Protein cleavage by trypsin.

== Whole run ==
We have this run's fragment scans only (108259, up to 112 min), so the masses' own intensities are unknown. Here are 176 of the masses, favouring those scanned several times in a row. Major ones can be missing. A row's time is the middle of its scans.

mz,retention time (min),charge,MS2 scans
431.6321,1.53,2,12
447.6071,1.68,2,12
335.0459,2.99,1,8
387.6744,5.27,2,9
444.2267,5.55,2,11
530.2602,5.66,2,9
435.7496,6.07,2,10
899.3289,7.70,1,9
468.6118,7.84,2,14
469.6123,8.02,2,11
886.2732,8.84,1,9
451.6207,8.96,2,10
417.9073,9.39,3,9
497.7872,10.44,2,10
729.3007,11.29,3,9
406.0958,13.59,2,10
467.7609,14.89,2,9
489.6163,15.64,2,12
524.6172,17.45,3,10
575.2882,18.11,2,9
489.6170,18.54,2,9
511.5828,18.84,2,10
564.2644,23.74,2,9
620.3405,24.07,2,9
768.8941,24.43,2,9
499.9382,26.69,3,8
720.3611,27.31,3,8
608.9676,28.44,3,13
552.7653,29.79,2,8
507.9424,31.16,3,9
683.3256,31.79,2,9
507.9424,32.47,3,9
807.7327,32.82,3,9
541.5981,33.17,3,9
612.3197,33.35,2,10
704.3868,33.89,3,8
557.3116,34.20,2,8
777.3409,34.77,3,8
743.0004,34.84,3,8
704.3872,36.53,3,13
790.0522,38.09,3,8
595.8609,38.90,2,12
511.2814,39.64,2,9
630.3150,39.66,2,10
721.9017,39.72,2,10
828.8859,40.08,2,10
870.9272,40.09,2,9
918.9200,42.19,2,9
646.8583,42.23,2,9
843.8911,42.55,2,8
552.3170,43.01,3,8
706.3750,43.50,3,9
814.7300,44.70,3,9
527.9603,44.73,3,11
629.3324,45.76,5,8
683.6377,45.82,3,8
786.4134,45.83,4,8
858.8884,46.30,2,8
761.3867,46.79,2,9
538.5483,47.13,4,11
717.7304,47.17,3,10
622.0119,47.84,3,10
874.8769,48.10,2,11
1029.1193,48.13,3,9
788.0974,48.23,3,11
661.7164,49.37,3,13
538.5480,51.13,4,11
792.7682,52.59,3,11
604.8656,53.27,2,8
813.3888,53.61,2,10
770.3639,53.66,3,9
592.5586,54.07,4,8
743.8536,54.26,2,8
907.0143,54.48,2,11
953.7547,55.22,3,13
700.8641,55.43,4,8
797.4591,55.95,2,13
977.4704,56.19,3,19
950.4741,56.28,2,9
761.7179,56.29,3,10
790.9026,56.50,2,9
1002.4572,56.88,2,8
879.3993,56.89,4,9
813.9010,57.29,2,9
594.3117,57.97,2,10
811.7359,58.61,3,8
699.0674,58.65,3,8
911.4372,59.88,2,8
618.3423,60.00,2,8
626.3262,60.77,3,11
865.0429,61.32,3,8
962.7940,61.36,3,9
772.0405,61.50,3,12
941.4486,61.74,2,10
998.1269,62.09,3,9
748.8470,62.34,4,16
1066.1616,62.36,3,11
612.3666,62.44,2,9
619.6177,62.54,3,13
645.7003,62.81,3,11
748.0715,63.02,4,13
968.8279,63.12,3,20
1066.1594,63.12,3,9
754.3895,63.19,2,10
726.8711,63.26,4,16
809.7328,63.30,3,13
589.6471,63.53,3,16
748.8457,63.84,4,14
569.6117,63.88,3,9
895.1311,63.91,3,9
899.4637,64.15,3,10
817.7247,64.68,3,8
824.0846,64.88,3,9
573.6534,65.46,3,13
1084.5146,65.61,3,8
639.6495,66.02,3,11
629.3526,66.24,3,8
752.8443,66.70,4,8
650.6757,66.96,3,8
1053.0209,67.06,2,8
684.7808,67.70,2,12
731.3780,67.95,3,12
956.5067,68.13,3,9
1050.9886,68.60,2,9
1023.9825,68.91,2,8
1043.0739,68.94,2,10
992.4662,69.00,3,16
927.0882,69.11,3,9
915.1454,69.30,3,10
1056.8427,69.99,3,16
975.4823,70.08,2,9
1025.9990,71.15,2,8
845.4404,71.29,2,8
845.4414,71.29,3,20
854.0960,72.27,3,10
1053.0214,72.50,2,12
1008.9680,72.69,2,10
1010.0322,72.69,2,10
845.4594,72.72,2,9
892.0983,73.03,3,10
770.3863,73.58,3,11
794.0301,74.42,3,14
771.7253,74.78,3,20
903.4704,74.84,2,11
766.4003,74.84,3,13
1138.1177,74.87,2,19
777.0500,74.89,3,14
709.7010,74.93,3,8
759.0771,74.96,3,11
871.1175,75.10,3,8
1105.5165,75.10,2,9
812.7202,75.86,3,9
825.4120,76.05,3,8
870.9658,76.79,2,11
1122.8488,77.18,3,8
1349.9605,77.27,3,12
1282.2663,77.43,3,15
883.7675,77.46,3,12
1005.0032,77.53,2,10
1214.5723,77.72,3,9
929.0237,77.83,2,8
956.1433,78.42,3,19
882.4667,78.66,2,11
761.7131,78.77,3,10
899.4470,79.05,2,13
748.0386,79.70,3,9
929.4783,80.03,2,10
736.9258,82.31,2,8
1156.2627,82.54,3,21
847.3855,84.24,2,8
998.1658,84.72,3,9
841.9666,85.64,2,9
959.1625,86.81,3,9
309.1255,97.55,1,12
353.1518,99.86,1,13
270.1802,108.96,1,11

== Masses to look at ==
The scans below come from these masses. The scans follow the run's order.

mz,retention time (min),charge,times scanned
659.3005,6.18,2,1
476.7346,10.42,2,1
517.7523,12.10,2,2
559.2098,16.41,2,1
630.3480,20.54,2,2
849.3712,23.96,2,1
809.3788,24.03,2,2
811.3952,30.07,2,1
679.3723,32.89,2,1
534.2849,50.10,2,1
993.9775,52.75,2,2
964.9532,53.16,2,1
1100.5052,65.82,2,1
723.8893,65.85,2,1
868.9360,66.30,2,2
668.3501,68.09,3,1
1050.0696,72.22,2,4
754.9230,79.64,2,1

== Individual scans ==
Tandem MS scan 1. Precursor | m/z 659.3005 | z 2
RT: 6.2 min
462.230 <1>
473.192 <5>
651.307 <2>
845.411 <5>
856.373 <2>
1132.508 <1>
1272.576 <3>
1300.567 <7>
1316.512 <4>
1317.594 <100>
Assigned peaks: 462.230 = y3, 845.411 = y7, 473.192 = b4, 856.373 = b8, 1317.594 = p
Leading candidate: (+57.02)-KGDDPNTAWEK (very low, 25%) / KGDD(+57.02)PNTAWEK (very low, 5%) / KGD(+57.02)DPNTAWEK (very low, 5%) / something unlisted (medium, 65%)

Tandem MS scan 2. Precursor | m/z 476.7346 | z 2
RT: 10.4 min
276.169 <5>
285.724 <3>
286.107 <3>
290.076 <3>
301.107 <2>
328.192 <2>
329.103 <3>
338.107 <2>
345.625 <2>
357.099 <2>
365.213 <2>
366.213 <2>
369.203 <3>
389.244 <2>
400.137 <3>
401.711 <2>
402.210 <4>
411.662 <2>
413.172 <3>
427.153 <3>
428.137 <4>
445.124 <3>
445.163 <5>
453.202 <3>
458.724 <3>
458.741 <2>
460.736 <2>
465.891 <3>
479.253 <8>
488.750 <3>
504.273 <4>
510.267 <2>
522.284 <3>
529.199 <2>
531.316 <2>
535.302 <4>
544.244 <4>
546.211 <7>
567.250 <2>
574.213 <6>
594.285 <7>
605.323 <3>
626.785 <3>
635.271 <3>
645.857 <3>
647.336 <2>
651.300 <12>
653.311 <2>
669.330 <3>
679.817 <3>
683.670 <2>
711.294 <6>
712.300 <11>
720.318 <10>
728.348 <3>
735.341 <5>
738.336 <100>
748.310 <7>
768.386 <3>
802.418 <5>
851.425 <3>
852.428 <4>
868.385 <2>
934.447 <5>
Assigned peaks: 365.213 = y3, 479.253 = y4, 594.285 = y5, 651.300 = y6, 738.336 = y7, 851.425 = y8, 276.169 = y2-H2O, 720.318 = y7-H2O
Leading candidate: TLSGDNAFK (fairly high, 95%)

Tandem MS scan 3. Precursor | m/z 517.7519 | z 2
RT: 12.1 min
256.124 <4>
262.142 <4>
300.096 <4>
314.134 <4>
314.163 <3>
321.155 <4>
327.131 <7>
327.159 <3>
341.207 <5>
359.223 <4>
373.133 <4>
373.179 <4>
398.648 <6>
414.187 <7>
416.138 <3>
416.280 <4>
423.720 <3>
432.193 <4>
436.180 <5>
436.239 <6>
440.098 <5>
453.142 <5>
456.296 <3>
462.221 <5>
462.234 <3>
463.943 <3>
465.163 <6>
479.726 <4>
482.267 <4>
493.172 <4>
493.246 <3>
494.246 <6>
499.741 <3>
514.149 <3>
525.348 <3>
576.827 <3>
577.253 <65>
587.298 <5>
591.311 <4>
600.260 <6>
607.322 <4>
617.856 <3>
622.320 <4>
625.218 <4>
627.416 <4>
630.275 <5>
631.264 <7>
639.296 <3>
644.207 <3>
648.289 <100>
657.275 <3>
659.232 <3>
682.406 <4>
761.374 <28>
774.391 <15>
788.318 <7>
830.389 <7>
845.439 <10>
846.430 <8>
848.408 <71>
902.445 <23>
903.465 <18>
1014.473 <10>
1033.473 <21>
Assigned peaks: 416.280 = y4, 774.391 = y7, 845.439 = y8, 902.445 = y9, 788.318 = b8
Leading candidate: MGADENGIVK as its M+1 isotope (medium, 80%) / something unlisted (very low, 20%)

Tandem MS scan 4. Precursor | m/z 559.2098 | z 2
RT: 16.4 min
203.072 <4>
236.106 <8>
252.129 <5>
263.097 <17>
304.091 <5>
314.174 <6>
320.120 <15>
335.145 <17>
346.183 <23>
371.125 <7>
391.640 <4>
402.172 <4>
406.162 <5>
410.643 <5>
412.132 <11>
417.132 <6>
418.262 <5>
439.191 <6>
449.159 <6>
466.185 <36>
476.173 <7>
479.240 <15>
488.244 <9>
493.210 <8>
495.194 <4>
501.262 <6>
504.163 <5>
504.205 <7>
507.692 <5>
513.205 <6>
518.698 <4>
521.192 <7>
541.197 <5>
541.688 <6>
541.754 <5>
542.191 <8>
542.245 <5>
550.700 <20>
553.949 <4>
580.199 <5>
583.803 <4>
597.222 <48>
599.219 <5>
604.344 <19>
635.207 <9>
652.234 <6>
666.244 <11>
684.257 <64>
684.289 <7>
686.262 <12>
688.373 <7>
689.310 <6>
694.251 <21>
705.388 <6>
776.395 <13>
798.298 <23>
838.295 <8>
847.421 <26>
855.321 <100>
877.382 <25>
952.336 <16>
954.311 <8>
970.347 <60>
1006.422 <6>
Assigned peaks: 335.145 = y2, 466.185 = y3, 597.222 = y4, 684.257 = y5, 798.298 = y6, 855.321 = y7, 970.347 = y8, 263.097 = b2, 320.120 = b3, 521.192 = b5, 652.234 = b6, 449.159 = y3-NH3, 580.199 = y4-NH3, 666.244 = y5-H2O, 838.295 = y7-NH3, 952.336 = y8-H2O, 417.132 = b4-NH3, 504.163 = b5-NH3, 635.207 = b6-NH3, 550.700 = p-NH3 2+
Leading candidate: FDGNSMMC(+57.02)R (high, 99%)

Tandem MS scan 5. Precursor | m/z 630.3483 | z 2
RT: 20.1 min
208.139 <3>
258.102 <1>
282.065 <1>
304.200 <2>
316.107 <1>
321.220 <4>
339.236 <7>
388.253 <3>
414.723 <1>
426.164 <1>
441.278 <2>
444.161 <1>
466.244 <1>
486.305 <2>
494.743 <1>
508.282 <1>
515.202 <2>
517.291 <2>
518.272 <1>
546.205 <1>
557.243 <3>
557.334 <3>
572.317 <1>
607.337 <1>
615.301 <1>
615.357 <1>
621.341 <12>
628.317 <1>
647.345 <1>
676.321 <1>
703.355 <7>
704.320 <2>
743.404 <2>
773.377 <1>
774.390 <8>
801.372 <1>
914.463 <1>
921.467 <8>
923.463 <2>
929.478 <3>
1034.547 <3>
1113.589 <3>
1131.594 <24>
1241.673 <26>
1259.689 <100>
Assigned peaks: 388.253 = y4, 517.291 = y5, 703.355 = y7, 774.390 = y8, 921.467 = y9, 1034.547 = y10, 1131.594 = y11, 339.236 = b3, 486.305 = b4, 557.334 = b5, 743.404 = b7, 929.478 = b9, 1113.589 = b11, 628.317 = y6-H2O, 208.139 = b2-H2O, 621.341 = p-H2O 2+, 1259.689 = p
Leading candidate: KPIFAGEEGIAK (high, 99%)

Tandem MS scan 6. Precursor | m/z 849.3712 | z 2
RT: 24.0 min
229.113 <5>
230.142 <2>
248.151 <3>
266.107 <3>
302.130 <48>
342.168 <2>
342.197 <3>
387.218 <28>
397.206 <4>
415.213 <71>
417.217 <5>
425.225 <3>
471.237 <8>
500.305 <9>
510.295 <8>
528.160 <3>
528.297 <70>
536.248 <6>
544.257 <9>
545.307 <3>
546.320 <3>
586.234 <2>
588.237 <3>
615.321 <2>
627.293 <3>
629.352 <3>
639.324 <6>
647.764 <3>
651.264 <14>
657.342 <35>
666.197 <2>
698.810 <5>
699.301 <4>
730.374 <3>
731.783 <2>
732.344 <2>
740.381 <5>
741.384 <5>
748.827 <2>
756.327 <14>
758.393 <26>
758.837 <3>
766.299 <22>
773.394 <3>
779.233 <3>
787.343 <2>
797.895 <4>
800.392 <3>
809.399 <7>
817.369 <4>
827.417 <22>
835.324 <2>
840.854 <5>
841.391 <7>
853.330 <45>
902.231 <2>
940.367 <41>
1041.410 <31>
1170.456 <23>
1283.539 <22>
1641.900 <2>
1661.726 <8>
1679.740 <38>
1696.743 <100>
Assigned peaks: 536.248 = y4, 651.264 = y5, 766.299 = y6, 853.330 = y7, 940.367 = y8, 1041.410 = y9, 1170.456 = y10, 1283.539 = y11, 698.810 = y12 2+, 756.327 = y13 2+, 302.130 = b3, 415.213 = b4, 528.297 = b5, 657.342 = b6, 758.393 = b7, 835.324 = y7-H2O, 397.206 = b4-H2O, 510.295 = b5-H2O, 639.324 = b6-H2O, 740.381 = b7-H2O, 827.417 = b8-H2O, 500.305 = a5, 629.352 = a6, 840.854 = p-NH3 2+
Leading candidate: SVDIIETSSDDC(+57.02)QTK (high, 99%)

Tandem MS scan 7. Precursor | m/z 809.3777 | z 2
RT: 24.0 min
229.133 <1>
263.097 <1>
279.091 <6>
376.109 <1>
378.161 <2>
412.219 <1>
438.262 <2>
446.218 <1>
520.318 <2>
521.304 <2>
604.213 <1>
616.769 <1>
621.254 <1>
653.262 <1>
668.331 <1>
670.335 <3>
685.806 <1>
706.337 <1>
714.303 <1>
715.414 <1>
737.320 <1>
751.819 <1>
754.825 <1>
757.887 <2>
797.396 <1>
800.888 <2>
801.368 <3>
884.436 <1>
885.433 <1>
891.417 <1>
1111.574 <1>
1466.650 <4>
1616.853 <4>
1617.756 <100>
Assigned peaks: 797.396 = y6, 884.436 = y7, 1111.574 = y9, 670.335 = y11 2+, 378.161 = b3, 621.254 = b5, 521.304 = y4-H2O, 604.213 = b5-NH3, 800.888 = p-NH3 2+, 1617.756 = p, 885.433 = y7 iso1
Leading candidate: YDVENISEETYKK (fairly high, 90%)

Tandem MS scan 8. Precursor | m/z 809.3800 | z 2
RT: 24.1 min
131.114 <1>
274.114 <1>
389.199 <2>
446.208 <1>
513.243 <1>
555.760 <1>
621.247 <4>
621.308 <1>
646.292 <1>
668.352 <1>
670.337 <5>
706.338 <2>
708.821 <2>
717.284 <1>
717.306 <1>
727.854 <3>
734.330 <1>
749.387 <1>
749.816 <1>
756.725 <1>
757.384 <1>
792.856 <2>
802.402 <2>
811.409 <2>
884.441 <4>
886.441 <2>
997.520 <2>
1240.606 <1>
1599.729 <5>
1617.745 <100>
Same precursor as scan 7 and at about the same time. Recurring here: scan 7's b5, y7 and y11 2+.
Assigned peaks: 668.352 = y5, 884.441 = y7, 997.520 = y8, 1240.606 = y10, 670.337 = y11 2+, 727.854 = y12 2+, 621.247 = b5, 734.330 = b6, 717.306 = b6-NH3, 706.338 = a6
Leading candidate: YDVENISEETYKK (fairly high, 90%)

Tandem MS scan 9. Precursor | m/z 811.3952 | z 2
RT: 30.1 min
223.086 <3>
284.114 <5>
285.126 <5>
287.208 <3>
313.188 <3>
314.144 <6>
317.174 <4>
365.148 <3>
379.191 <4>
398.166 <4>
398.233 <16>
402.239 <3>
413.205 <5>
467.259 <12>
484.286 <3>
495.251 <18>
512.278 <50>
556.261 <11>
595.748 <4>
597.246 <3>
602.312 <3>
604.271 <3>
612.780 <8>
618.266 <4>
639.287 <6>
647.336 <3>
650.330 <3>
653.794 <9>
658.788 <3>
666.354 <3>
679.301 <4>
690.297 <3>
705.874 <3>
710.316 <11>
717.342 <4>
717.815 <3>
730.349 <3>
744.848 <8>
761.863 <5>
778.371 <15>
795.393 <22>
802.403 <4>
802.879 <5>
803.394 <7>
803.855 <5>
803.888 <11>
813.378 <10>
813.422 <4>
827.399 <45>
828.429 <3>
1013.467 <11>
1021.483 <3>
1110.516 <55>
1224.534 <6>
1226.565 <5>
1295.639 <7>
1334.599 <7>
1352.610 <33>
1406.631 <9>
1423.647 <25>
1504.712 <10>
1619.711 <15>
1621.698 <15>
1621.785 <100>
Assigned peaks: 317.174 = y3, 730.349 = y6, 827.399 = y7, 1013.467 = y9, 1110.516 = y10, 612.780 = y11 2+, 1352.610 = y12, 1423.647 = y13, 761.863 = y14 2+, 398.233 = b4, 512.278 = b5, 666.354 = b7, 795.393 = b8, 1021.483 = b10, 717.342 = b13 2+, 1504.712 = b14, 604.271 = y11-NH3 2+, 1334.599 = y12-H2O, 1406.631 = y13-NH3, 495.251 = b5-NH3, 778.371 = b8-NH3, 484.286 = a5, 802.403 = p-H2O 2+, 802.879 = p-NH3 2+, 1621.785 = p, 314.144 = int(AQN), 398.166 = int(NPGE), 639.287 = int(PEFHQ), 710.316 = int(PEFHQA)
Leading candidate: VVAQNPGEPEFHQAV (high, 99%)

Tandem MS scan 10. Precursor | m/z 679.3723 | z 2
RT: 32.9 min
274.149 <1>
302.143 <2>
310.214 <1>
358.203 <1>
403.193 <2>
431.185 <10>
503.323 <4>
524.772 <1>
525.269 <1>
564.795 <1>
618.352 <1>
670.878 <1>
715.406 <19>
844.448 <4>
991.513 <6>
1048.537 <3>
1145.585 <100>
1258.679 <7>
Assigned peaks: 503.323 = y4, 618.352 = y5, 715.406 = y6, 358.203 = y6 2+, 844.448 = y7, 991.513 = y8, 1048.537 = y9, 524.772 = y9 2+, 1145.585 = y10, 1258.679 = y11, 310.214 = b3
Leading candidate: VLPGFEPDSKLR (high, 99%)

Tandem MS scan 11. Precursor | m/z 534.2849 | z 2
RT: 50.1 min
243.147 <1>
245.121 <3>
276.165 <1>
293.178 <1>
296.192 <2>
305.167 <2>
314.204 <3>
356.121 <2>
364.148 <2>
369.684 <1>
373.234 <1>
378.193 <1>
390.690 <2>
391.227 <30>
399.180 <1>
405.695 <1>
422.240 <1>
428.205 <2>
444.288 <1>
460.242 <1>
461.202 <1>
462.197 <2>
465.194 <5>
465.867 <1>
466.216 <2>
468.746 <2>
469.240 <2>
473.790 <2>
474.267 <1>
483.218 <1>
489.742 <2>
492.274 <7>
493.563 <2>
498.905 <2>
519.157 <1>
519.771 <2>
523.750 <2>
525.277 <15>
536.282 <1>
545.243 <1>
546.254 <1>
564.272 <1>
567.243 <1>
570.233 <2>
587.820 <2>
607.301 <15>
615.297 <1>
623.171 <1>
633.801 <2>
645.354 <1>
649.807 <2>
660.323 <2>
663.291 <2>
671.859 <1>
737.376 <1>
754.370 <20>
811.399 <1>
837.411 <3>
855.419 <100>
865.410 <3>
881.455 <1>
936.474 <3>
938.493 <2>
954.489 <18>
Assigned peaks: 391.227 = y3, 492.274 = y4, 607.301 = y5, 754.370 = y6, 855.419 = y7, 428.205 = y7 2+, 954.489 = y8, 314.204 = b3, 474.267 = y4-H2O, 837.411 = y7-H2O, 936.474 = y8-H2O, 468.746 = y8-H2O 2+, 469.240 = y8-NH3 2+, 296.192 = b3-H2O, 525.277 = p-H2O 2+, 364.148 = int(TFD), 465.194 = int(TFDT)
Leading candidate: IVTFDTPFK (high, 99%)

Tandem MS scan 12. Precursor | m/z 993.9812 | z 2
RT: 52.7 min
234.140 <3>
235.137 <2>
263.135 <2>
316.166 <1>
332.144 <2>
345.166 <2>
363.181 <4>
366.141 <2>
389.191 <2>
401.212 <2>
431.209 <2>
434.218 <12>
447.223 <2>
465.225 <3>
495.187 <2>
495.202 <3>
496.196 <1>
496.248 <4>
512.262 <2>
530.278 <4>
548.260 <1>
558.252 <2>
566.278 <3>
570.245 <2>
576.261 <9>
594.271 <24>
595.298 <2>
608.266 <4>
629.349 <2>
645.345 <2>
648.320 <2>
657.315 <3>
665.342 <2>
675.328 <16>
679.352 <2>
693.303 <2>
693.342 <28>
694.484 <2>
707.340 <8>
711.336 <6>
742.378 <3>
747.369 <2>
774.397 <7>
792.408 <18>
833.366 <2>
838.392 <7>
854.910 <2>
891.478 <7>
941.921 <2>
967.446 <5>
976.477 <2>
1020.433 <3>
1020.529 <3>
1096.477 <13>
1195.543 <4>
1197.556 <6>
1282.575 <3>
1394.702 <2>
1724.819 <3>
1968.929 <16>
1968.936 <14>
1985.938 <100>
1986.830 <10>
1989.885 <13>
Assigned peaks: 363.181 = y3, 434.218 = y4, 838.392 = y7, 967.446 = y8, 1096.477 = y9, 1195.543 = y10, 1724.819 = y15, 263.135 = b2, 594.271 = b5, 693.342 = b6, 792.408 = b7, 891.478 = b8, 1020.529 = b9, 693.303 = y6-NH3, 447.223 = b4-H2O, 576.261 = b5-H2O, 675.328 = b6-H2O, 774.397 = b7-H2O, 566.278 = a5, 665.342 = a6, 332.144 = int(TTE), 431.209 = int(TTEV)
Leading candidate: VYTTEVVVEEQEFAESK (high, 99%)

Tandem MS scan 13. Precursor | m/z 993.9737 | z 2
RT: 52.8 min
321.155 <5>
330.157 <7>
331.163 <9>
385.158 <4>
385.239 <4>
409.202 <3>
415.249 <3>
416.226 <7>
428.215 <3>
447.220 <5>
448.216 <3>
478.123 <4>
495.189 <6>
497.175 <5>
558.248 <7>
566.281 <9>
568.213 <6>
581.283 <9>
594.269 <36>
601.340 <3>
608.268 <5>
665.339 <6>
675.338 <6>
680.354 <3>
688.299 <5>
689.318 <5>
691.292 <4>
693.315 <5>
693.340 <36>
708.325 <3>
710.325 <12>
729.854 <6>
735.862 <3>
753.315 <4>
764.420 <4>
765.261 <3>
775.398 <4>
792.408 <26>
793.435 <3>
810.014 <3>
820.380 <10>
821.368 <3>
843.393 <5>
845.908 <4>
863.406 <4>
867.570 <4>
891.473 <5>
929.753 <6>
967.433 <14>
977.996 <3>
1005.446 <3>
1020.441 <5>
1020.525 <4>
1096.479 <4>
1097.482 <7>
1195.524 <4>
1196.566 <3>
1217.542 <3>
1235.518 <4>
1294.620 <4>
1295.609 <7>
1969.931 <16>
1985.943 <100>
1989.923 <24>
Same precursor as scan 12 and at about the same time. Shared peaks include scan 12's b5, b6, b7, b8, b9, y8, y9 and y10.
Assigned peaks: 581.283 = y5, 710.325 = y6, 967.433 = y8, 1096.479 = y9, 1195.524 = y10, 1294.620 = y11, 594.269 = b5, 693.340 = b6, 792.408 = b7, 891.473 = b8, 1020.525 = b9, 693.315 = y6-NH3, 820.380 = y7-H2O, 821.368 = y7-NH3, 447.220 = b4-H2O, 675.338 = b6-H2O, 566.281 = a5
Leading candidate: VYTTEVVVEEQEFAESK (fairly high, 90%)

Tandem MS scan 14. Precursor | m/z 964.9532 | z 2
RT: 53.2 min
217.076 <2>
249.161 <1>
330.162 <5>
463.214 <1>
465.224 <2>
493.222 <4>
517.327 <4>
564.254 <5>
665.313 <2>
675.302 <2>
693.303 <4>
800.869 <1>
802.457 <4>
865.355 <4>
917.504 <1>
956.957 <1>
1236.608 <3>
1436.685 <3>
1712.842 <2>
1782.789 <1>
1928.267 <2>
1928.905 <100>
Assigned peaks: 517.327 = y4, 802.457 = y7, 917.504 = y8, 1236.608 = y11, 1436.685 = y13, 1712.842 = y15, 217.076 = b2, 330.162 = b3, 493.222 = b4, 564.254 = b5, 693.303 = b6, 865.355 = b8, 1782.789 = b16, 675.302 = b6-H2O, 665.313 = a6, 1928.905 = p, 463.214 = int(DLYA)
Leading candidate: TDLYAEGDFDGIDKLEK (high, 99%)

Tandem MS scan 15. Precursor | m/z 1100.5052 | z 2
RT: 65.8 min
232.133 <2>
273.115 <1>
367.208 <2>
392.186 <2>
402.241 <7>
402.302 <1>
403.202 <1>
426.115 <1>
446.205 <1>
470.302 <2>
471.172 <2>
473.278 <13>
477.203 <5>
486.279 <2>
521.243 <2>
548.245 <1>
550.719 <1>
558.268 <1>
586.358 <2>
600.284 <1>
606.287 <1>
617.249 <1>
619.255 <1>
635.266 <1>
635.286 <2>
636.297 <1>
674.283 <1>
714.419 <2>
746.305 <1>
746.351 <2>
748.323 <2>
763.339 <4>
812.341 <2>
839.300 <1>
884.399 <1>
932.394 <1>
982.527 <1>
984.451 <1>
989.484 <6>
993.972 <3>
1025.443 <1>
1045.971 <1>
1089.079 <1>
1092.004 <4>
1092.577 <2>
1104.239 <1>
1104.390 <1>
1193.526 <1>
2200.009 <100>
Assigned peaks: 402.241 = y4, 473.278 = y5, 586.358 = y6, 714.419 = y7, 989.484 = y9, 477.203 = b4, 548.245 = b5, 635.286 = b6, 763.339 = b8, 1025.443 = b10, 746.351 = y14-NH3 2+, 984.451 = y19-NH3 2+, 674.283 = b7-H2O, 746.305 = b8-NH3, 1193.526 = b12-H2O, 1092.004 = p-NH3 2+, 273.115 = int(NAS)
Leading candidate: SQFNASGAFDSVDC(+57.02)QIAGLGR (high, 99%)

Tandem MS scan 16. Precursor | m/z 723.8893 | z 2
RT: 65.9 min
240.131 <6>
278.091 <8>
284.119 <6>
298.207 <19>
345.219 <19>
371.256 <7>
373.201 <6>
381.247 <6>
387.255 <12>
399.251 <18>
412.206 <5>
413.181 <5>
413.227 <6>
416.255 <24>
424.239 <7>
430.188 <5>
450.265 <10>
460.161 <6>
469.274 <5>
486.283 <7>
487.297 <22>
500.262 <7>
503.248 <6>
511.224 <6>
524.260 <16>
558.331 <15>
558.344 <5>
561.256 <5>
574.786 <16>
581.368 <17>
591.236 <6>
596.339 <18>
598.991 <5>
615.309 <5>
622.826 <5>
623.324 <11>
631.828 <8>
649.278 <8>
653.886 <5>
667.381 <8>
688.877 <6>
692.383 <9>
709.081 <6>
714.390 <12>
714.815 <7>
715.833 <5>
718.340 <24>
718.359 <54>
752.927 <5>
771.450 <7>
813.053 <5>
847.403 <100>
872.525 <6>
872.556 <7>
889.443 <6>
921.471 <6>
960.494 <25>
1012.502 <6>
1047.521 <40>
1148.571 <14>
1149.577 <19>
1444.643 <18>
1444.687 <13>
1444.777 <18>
Assigned peaks: -
Leading candidate: no reliable match

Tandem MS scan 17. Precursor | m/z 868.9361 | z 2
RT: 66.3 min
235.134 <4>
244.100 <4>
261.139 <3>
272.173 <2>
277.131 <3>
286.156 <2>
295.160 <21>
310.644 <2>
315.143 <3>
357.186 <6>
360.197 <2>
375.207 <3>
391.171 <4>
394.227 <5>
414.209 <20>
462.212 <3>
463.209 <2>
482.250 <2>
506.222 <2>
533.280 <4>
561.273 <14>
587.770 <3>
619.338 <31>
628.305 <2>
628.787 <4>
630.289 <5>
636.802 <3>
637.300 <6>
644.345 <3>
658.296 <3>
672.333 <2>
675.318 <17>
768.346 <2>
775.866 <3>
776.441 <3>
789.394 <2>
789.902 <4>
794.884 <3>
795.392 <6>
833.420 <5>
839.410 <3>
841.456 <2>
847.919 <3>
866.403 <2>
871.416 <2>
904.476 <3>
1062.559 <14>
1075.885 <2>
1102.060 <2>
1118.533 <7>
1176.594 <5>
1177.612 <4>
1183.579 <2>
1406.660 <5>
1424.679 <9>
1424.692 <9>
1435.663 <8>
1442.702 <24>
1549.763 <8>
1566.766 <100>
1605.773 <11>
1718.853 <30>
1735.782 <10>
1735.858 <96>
Assigned peaks: 295.160 = y2, 394.227 = y3, 619.338 = y6, 904.476 = y8, 1062.559 = y10, 1176.594 = y11, 1566.766 = y14, 833.420 = y15 2+, 357.186 = b3, 414.209 = b4, 561.273 = b5, 675.318 = b6, 1118.533 = b10, 636.802 = b12 2+, 672.333 = b13 2+, 1442.702 = b14, 1605.773 = b15, 1549.763 = y14-NH3, 658.296 = b6-NH3, 628.305 = b12-NH3 2+, 1424.692 = b14-H2O, 794.884 = b15-NH3 2+, 533.280 = a5, 391.171 = int(WGF)
Leading candidate: AVWGFNGTERPGAVYL (high, 99%)

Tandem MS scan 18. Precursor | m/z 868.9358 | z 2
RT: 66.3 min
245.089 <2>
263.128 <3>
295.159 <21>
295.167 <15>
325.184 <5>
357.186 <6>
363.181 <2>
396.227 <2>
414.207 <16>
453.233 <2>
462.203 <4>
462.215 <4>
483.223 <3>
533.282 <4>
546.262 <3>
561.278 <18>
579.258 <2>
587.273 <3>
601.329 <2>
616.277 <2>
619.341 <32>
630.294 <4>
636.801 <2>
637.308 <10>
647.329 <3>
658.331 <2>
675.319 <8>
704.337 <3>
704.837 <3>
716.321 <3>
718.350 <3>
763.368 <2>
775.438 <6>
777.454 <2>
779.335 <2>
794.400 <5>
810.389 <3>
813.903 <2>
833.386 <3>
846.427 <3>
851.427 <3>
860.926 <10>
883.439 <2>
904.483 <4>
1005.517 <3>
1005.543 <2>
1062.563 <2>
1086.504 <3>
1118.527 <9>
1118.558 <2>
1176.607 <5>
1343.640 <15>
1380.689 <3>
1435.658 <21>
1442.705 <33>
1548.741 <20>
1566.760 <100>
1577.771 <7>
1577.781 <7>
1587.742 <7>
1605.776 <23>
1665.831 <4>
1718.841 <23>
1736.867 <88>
The same precursor as scan 17 and at about the same time. Shared peaks include scan 17's b14, b15, y2, y6, y8, y10, y11 and y14.
Assigned peaks: 295.167 = y2, 619.341 = y6, 775.438 = y7, 904.483 = y8, 1005.543 = y9, 1062.563 = y10, 1176.607 = y11, 1380.689 = y13, 1566.760 = y14, 1665.831 = y15, 357.186 = b3, 414.207 = b4, 561.278 = b5, 675.319 = b6, 833.386 = b8, 1118.527 = b10, 636.801 = b12 2+, 1343.640 = b13, 1442.705 = b14, 1605.776 = b15, 1548.741 = y14-H2O, 1587.742 = b15-H2O, 794.400 = b15-H2O 2+, 533.282 = a5, 647.329 = a6, 1577.771 = a15, 1736.867 = p, 325.184 = int(PGAV)
Leading candidate: AVWGFNGTERPGAVYL (high, 99%)

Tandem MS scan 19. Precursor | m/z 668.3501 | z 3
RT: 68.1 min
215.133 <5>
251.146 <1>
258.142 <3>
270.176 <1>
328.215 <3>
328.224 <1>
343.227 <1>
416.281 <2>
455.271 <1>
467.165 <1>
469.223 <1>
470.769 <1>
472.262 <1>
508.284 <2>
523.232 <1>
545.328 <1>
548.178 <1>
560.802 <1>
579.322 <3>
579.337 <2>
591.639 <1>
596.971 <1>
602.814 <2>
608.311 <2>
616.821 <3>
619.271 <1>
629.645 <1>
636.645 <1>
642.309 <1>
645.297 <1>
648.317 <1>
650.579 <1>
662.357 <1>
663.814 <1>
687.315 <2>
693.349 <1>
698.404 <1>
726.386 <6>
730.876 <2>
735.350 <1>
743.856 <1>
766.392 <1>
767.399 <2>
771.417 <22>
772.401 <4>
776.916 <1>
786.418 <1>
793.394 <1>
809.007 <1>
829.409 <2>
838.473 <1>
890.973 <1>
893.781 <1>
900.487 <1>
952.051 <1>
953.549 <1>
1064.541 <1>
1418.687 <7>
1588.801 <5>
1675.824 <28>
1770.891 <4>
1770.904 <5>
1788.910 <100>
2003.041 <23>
Assigned peaks: 416.281 = y4, 545.328 = y5, 771.417 = y7, 1418.687 = y12, 766.392 = y13 2+, 1588.801 = y14, 1675.824 = y15, 1788.910 = y16, 596.971 = y16 3+, 328.224 = b3, 470.769 = b9 2+, 616.821 = b11 2+, 829.409 = y15-H2O 2+, 1770.904 = y16-H2O, 662.357 = p-H2O 3+, 2003.041 = p, 258.142 = int(LSG)
Leading candidate: TILSGIHAFYEPEELVGK (high, 99%)

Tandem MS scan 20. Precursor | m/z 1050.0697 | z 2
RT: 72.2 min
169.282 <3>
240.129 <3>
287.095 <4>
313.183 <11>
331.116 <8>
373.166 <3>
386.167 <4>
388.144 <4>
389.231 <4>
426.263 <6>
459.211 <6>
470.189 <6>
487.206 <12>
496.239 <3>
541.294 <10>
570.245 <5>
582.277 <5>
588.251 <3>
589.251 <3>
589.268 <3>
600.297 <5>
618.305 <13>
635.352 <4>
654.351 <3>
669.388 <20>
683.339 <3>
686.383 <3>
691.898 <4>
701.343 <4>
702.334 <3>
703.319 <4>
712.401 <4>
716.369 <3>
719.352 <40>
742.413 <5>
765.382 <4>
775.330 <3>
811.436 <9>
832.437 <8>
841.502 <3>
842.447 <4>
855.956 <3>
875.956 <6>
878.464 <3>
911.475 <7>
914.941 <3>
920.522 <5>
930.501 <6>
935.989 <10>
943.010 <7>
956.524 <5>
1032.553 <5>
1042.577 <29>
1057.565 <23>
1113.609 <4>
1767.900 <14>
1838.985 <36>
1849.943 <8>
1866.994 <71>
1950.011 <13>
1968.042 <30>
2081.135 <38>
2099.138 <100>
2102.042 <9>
Assigned peaks: 389.231 = y4, 618.305 = y6, 719.352 = y7, 832.437 = y8, 1042.577 = y10, 1113.609 = y11, 313.183 = b3, 426.263 = b4, 541.294 = b5, 669.388 = b6, 1057.565 = b10, 855.956 = b16 2+, 1767.900 = b17, 1866.994 = b18, 1968.042 = b19, 600.297 = y6-H2O, 701.343 = y7-H2O, 702.334 = y7-NH3, 911.475 = b8-H2O, 875.956 = b17-NH3 2+, 1849.943 = b18-NH3, 1950.011 = b19-H2O, 1838.985 = a18, 2099.138 = p, 287.095 = int(NDG), 386.167 = int(NDGV), 388.144 = int(TNDG)
Leading candidate: NVVLDKPYGAPLITNDGVTI (high, 99%)

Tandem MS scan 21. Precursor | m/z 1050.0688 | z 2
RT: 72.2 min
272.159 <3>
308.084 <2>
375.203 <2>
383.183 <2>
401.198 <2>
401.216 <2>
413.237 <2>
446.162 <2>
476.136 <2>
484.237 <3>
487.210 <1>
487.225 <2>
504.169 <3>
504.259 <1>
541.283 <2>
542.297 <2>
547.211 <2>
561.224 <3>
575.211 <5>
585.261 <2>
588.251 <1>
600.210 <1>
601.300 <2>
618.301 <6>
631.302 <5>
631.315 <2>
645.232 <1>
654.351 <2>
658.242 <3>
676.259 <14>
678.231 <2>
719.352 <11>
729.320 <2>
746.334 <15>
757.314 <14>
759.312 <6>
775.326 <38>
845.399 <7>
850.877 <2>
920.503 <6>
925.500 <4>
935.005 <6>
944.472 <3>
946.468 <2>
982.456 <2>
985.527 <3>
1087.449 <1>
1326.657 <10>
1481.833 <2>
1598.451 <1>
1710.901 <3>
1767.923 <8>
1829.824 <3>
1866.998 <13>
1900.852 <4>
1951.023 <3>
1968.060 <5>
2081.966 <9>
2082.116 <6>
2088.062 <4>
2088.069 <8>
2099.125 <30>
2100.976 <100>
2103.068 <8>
Same precursor as scan 20 and at about the same time. Recurring here: scan 20's b17, b18, b19, y6 and y7.
Assigned peaks: 504.259 = y5, 618.301 = y6, 719.352 = y7, 1481.833 = b14, 1710.901 = b16, 1767.923 = b17, 1866.998 = b18, 1968.060 = b19, 935.005 = y18-NH3 2+, 925.500 = b18-NH3 2+, 1951.023 = b19-NH3, 2099.125 = p
Leading candidate: NVVLDKPYGAPLITNDGVTI (low, 55%) / something unlisted (low, 45%)

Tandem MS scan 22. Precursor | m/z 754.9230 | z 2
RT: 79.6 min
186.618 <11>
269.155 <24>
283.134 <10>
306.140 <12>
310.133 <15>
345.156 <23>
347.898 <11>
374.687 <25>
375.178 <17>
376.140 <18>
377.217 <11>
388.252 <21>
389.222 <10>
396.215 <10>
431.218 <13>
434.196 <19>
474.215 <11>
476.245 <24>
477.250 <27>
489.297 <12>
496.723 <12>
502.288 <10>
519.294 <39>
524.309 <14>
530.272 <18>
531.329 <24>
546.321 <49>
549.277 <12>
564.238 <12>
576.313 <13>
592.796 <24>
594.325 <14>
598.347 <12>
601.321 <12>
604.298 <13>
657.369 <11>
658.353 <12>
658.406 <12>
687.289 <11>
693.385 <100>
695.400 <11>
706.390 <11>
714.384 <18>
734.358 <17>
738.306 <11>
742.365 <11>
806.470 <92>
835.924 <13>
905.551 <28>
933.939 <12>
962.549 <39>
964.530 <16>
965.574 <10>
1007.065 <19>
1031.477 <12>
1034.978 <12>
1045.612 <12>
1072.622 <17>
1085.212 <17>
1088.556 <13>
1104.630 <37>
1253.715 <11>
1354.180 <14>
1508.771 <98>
Assigned peaks: 388.252 = y4, 489.297 = y5, 546.321 = y6, 693.385 = y7, 806.470 = y8, 962.549 = y10, 1104.630 = y12, 476.245 = b5, 604.298 = b7, 306.140 = int(FGT)
Leading candidate: SGLFAAGVLFGTAGIK (high, 99%)

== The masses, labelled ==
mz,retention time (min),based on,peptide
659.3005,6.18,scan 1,(+57.02)-KGDDPNTAWEK (only a guess)
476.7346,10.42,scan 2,TLSGDNAFK
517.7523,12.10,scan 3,MGADENGIVK as its M+1 isotope (uncertain)
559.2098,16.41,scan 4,FDGNSMMC(+57.02)R
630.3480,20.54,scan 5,KPIFAGEEGIAK
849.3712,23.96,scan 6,SVDIIETSSDDC(+57.02)QTK
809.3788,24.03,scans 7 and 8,YDVENISEETYKK
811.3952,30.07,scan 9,VVAQNPGEPEFHQAV
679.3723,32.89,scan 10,VLPGFEPDSKLR
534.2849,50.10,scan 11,IVTFDTPFK
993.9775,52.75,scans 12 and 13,VYTTEVVVEEQEFAESK
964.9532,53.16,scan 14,TDLYAEGDFDGIDKLEK
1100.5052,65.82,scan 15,SQFNASGAFDSVDC(+57.02)QIAGLGR
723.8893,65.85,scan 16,unknown
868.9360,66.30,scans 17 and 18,AVWGFNGTERPGAVYL
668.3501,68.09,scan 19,TILSGIHAFYEPEELVGK
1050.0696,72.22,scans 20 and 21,NVVLDKPYGAPLITNDGVTI
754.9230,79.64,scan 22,SGLFAAGVLFGTAGIK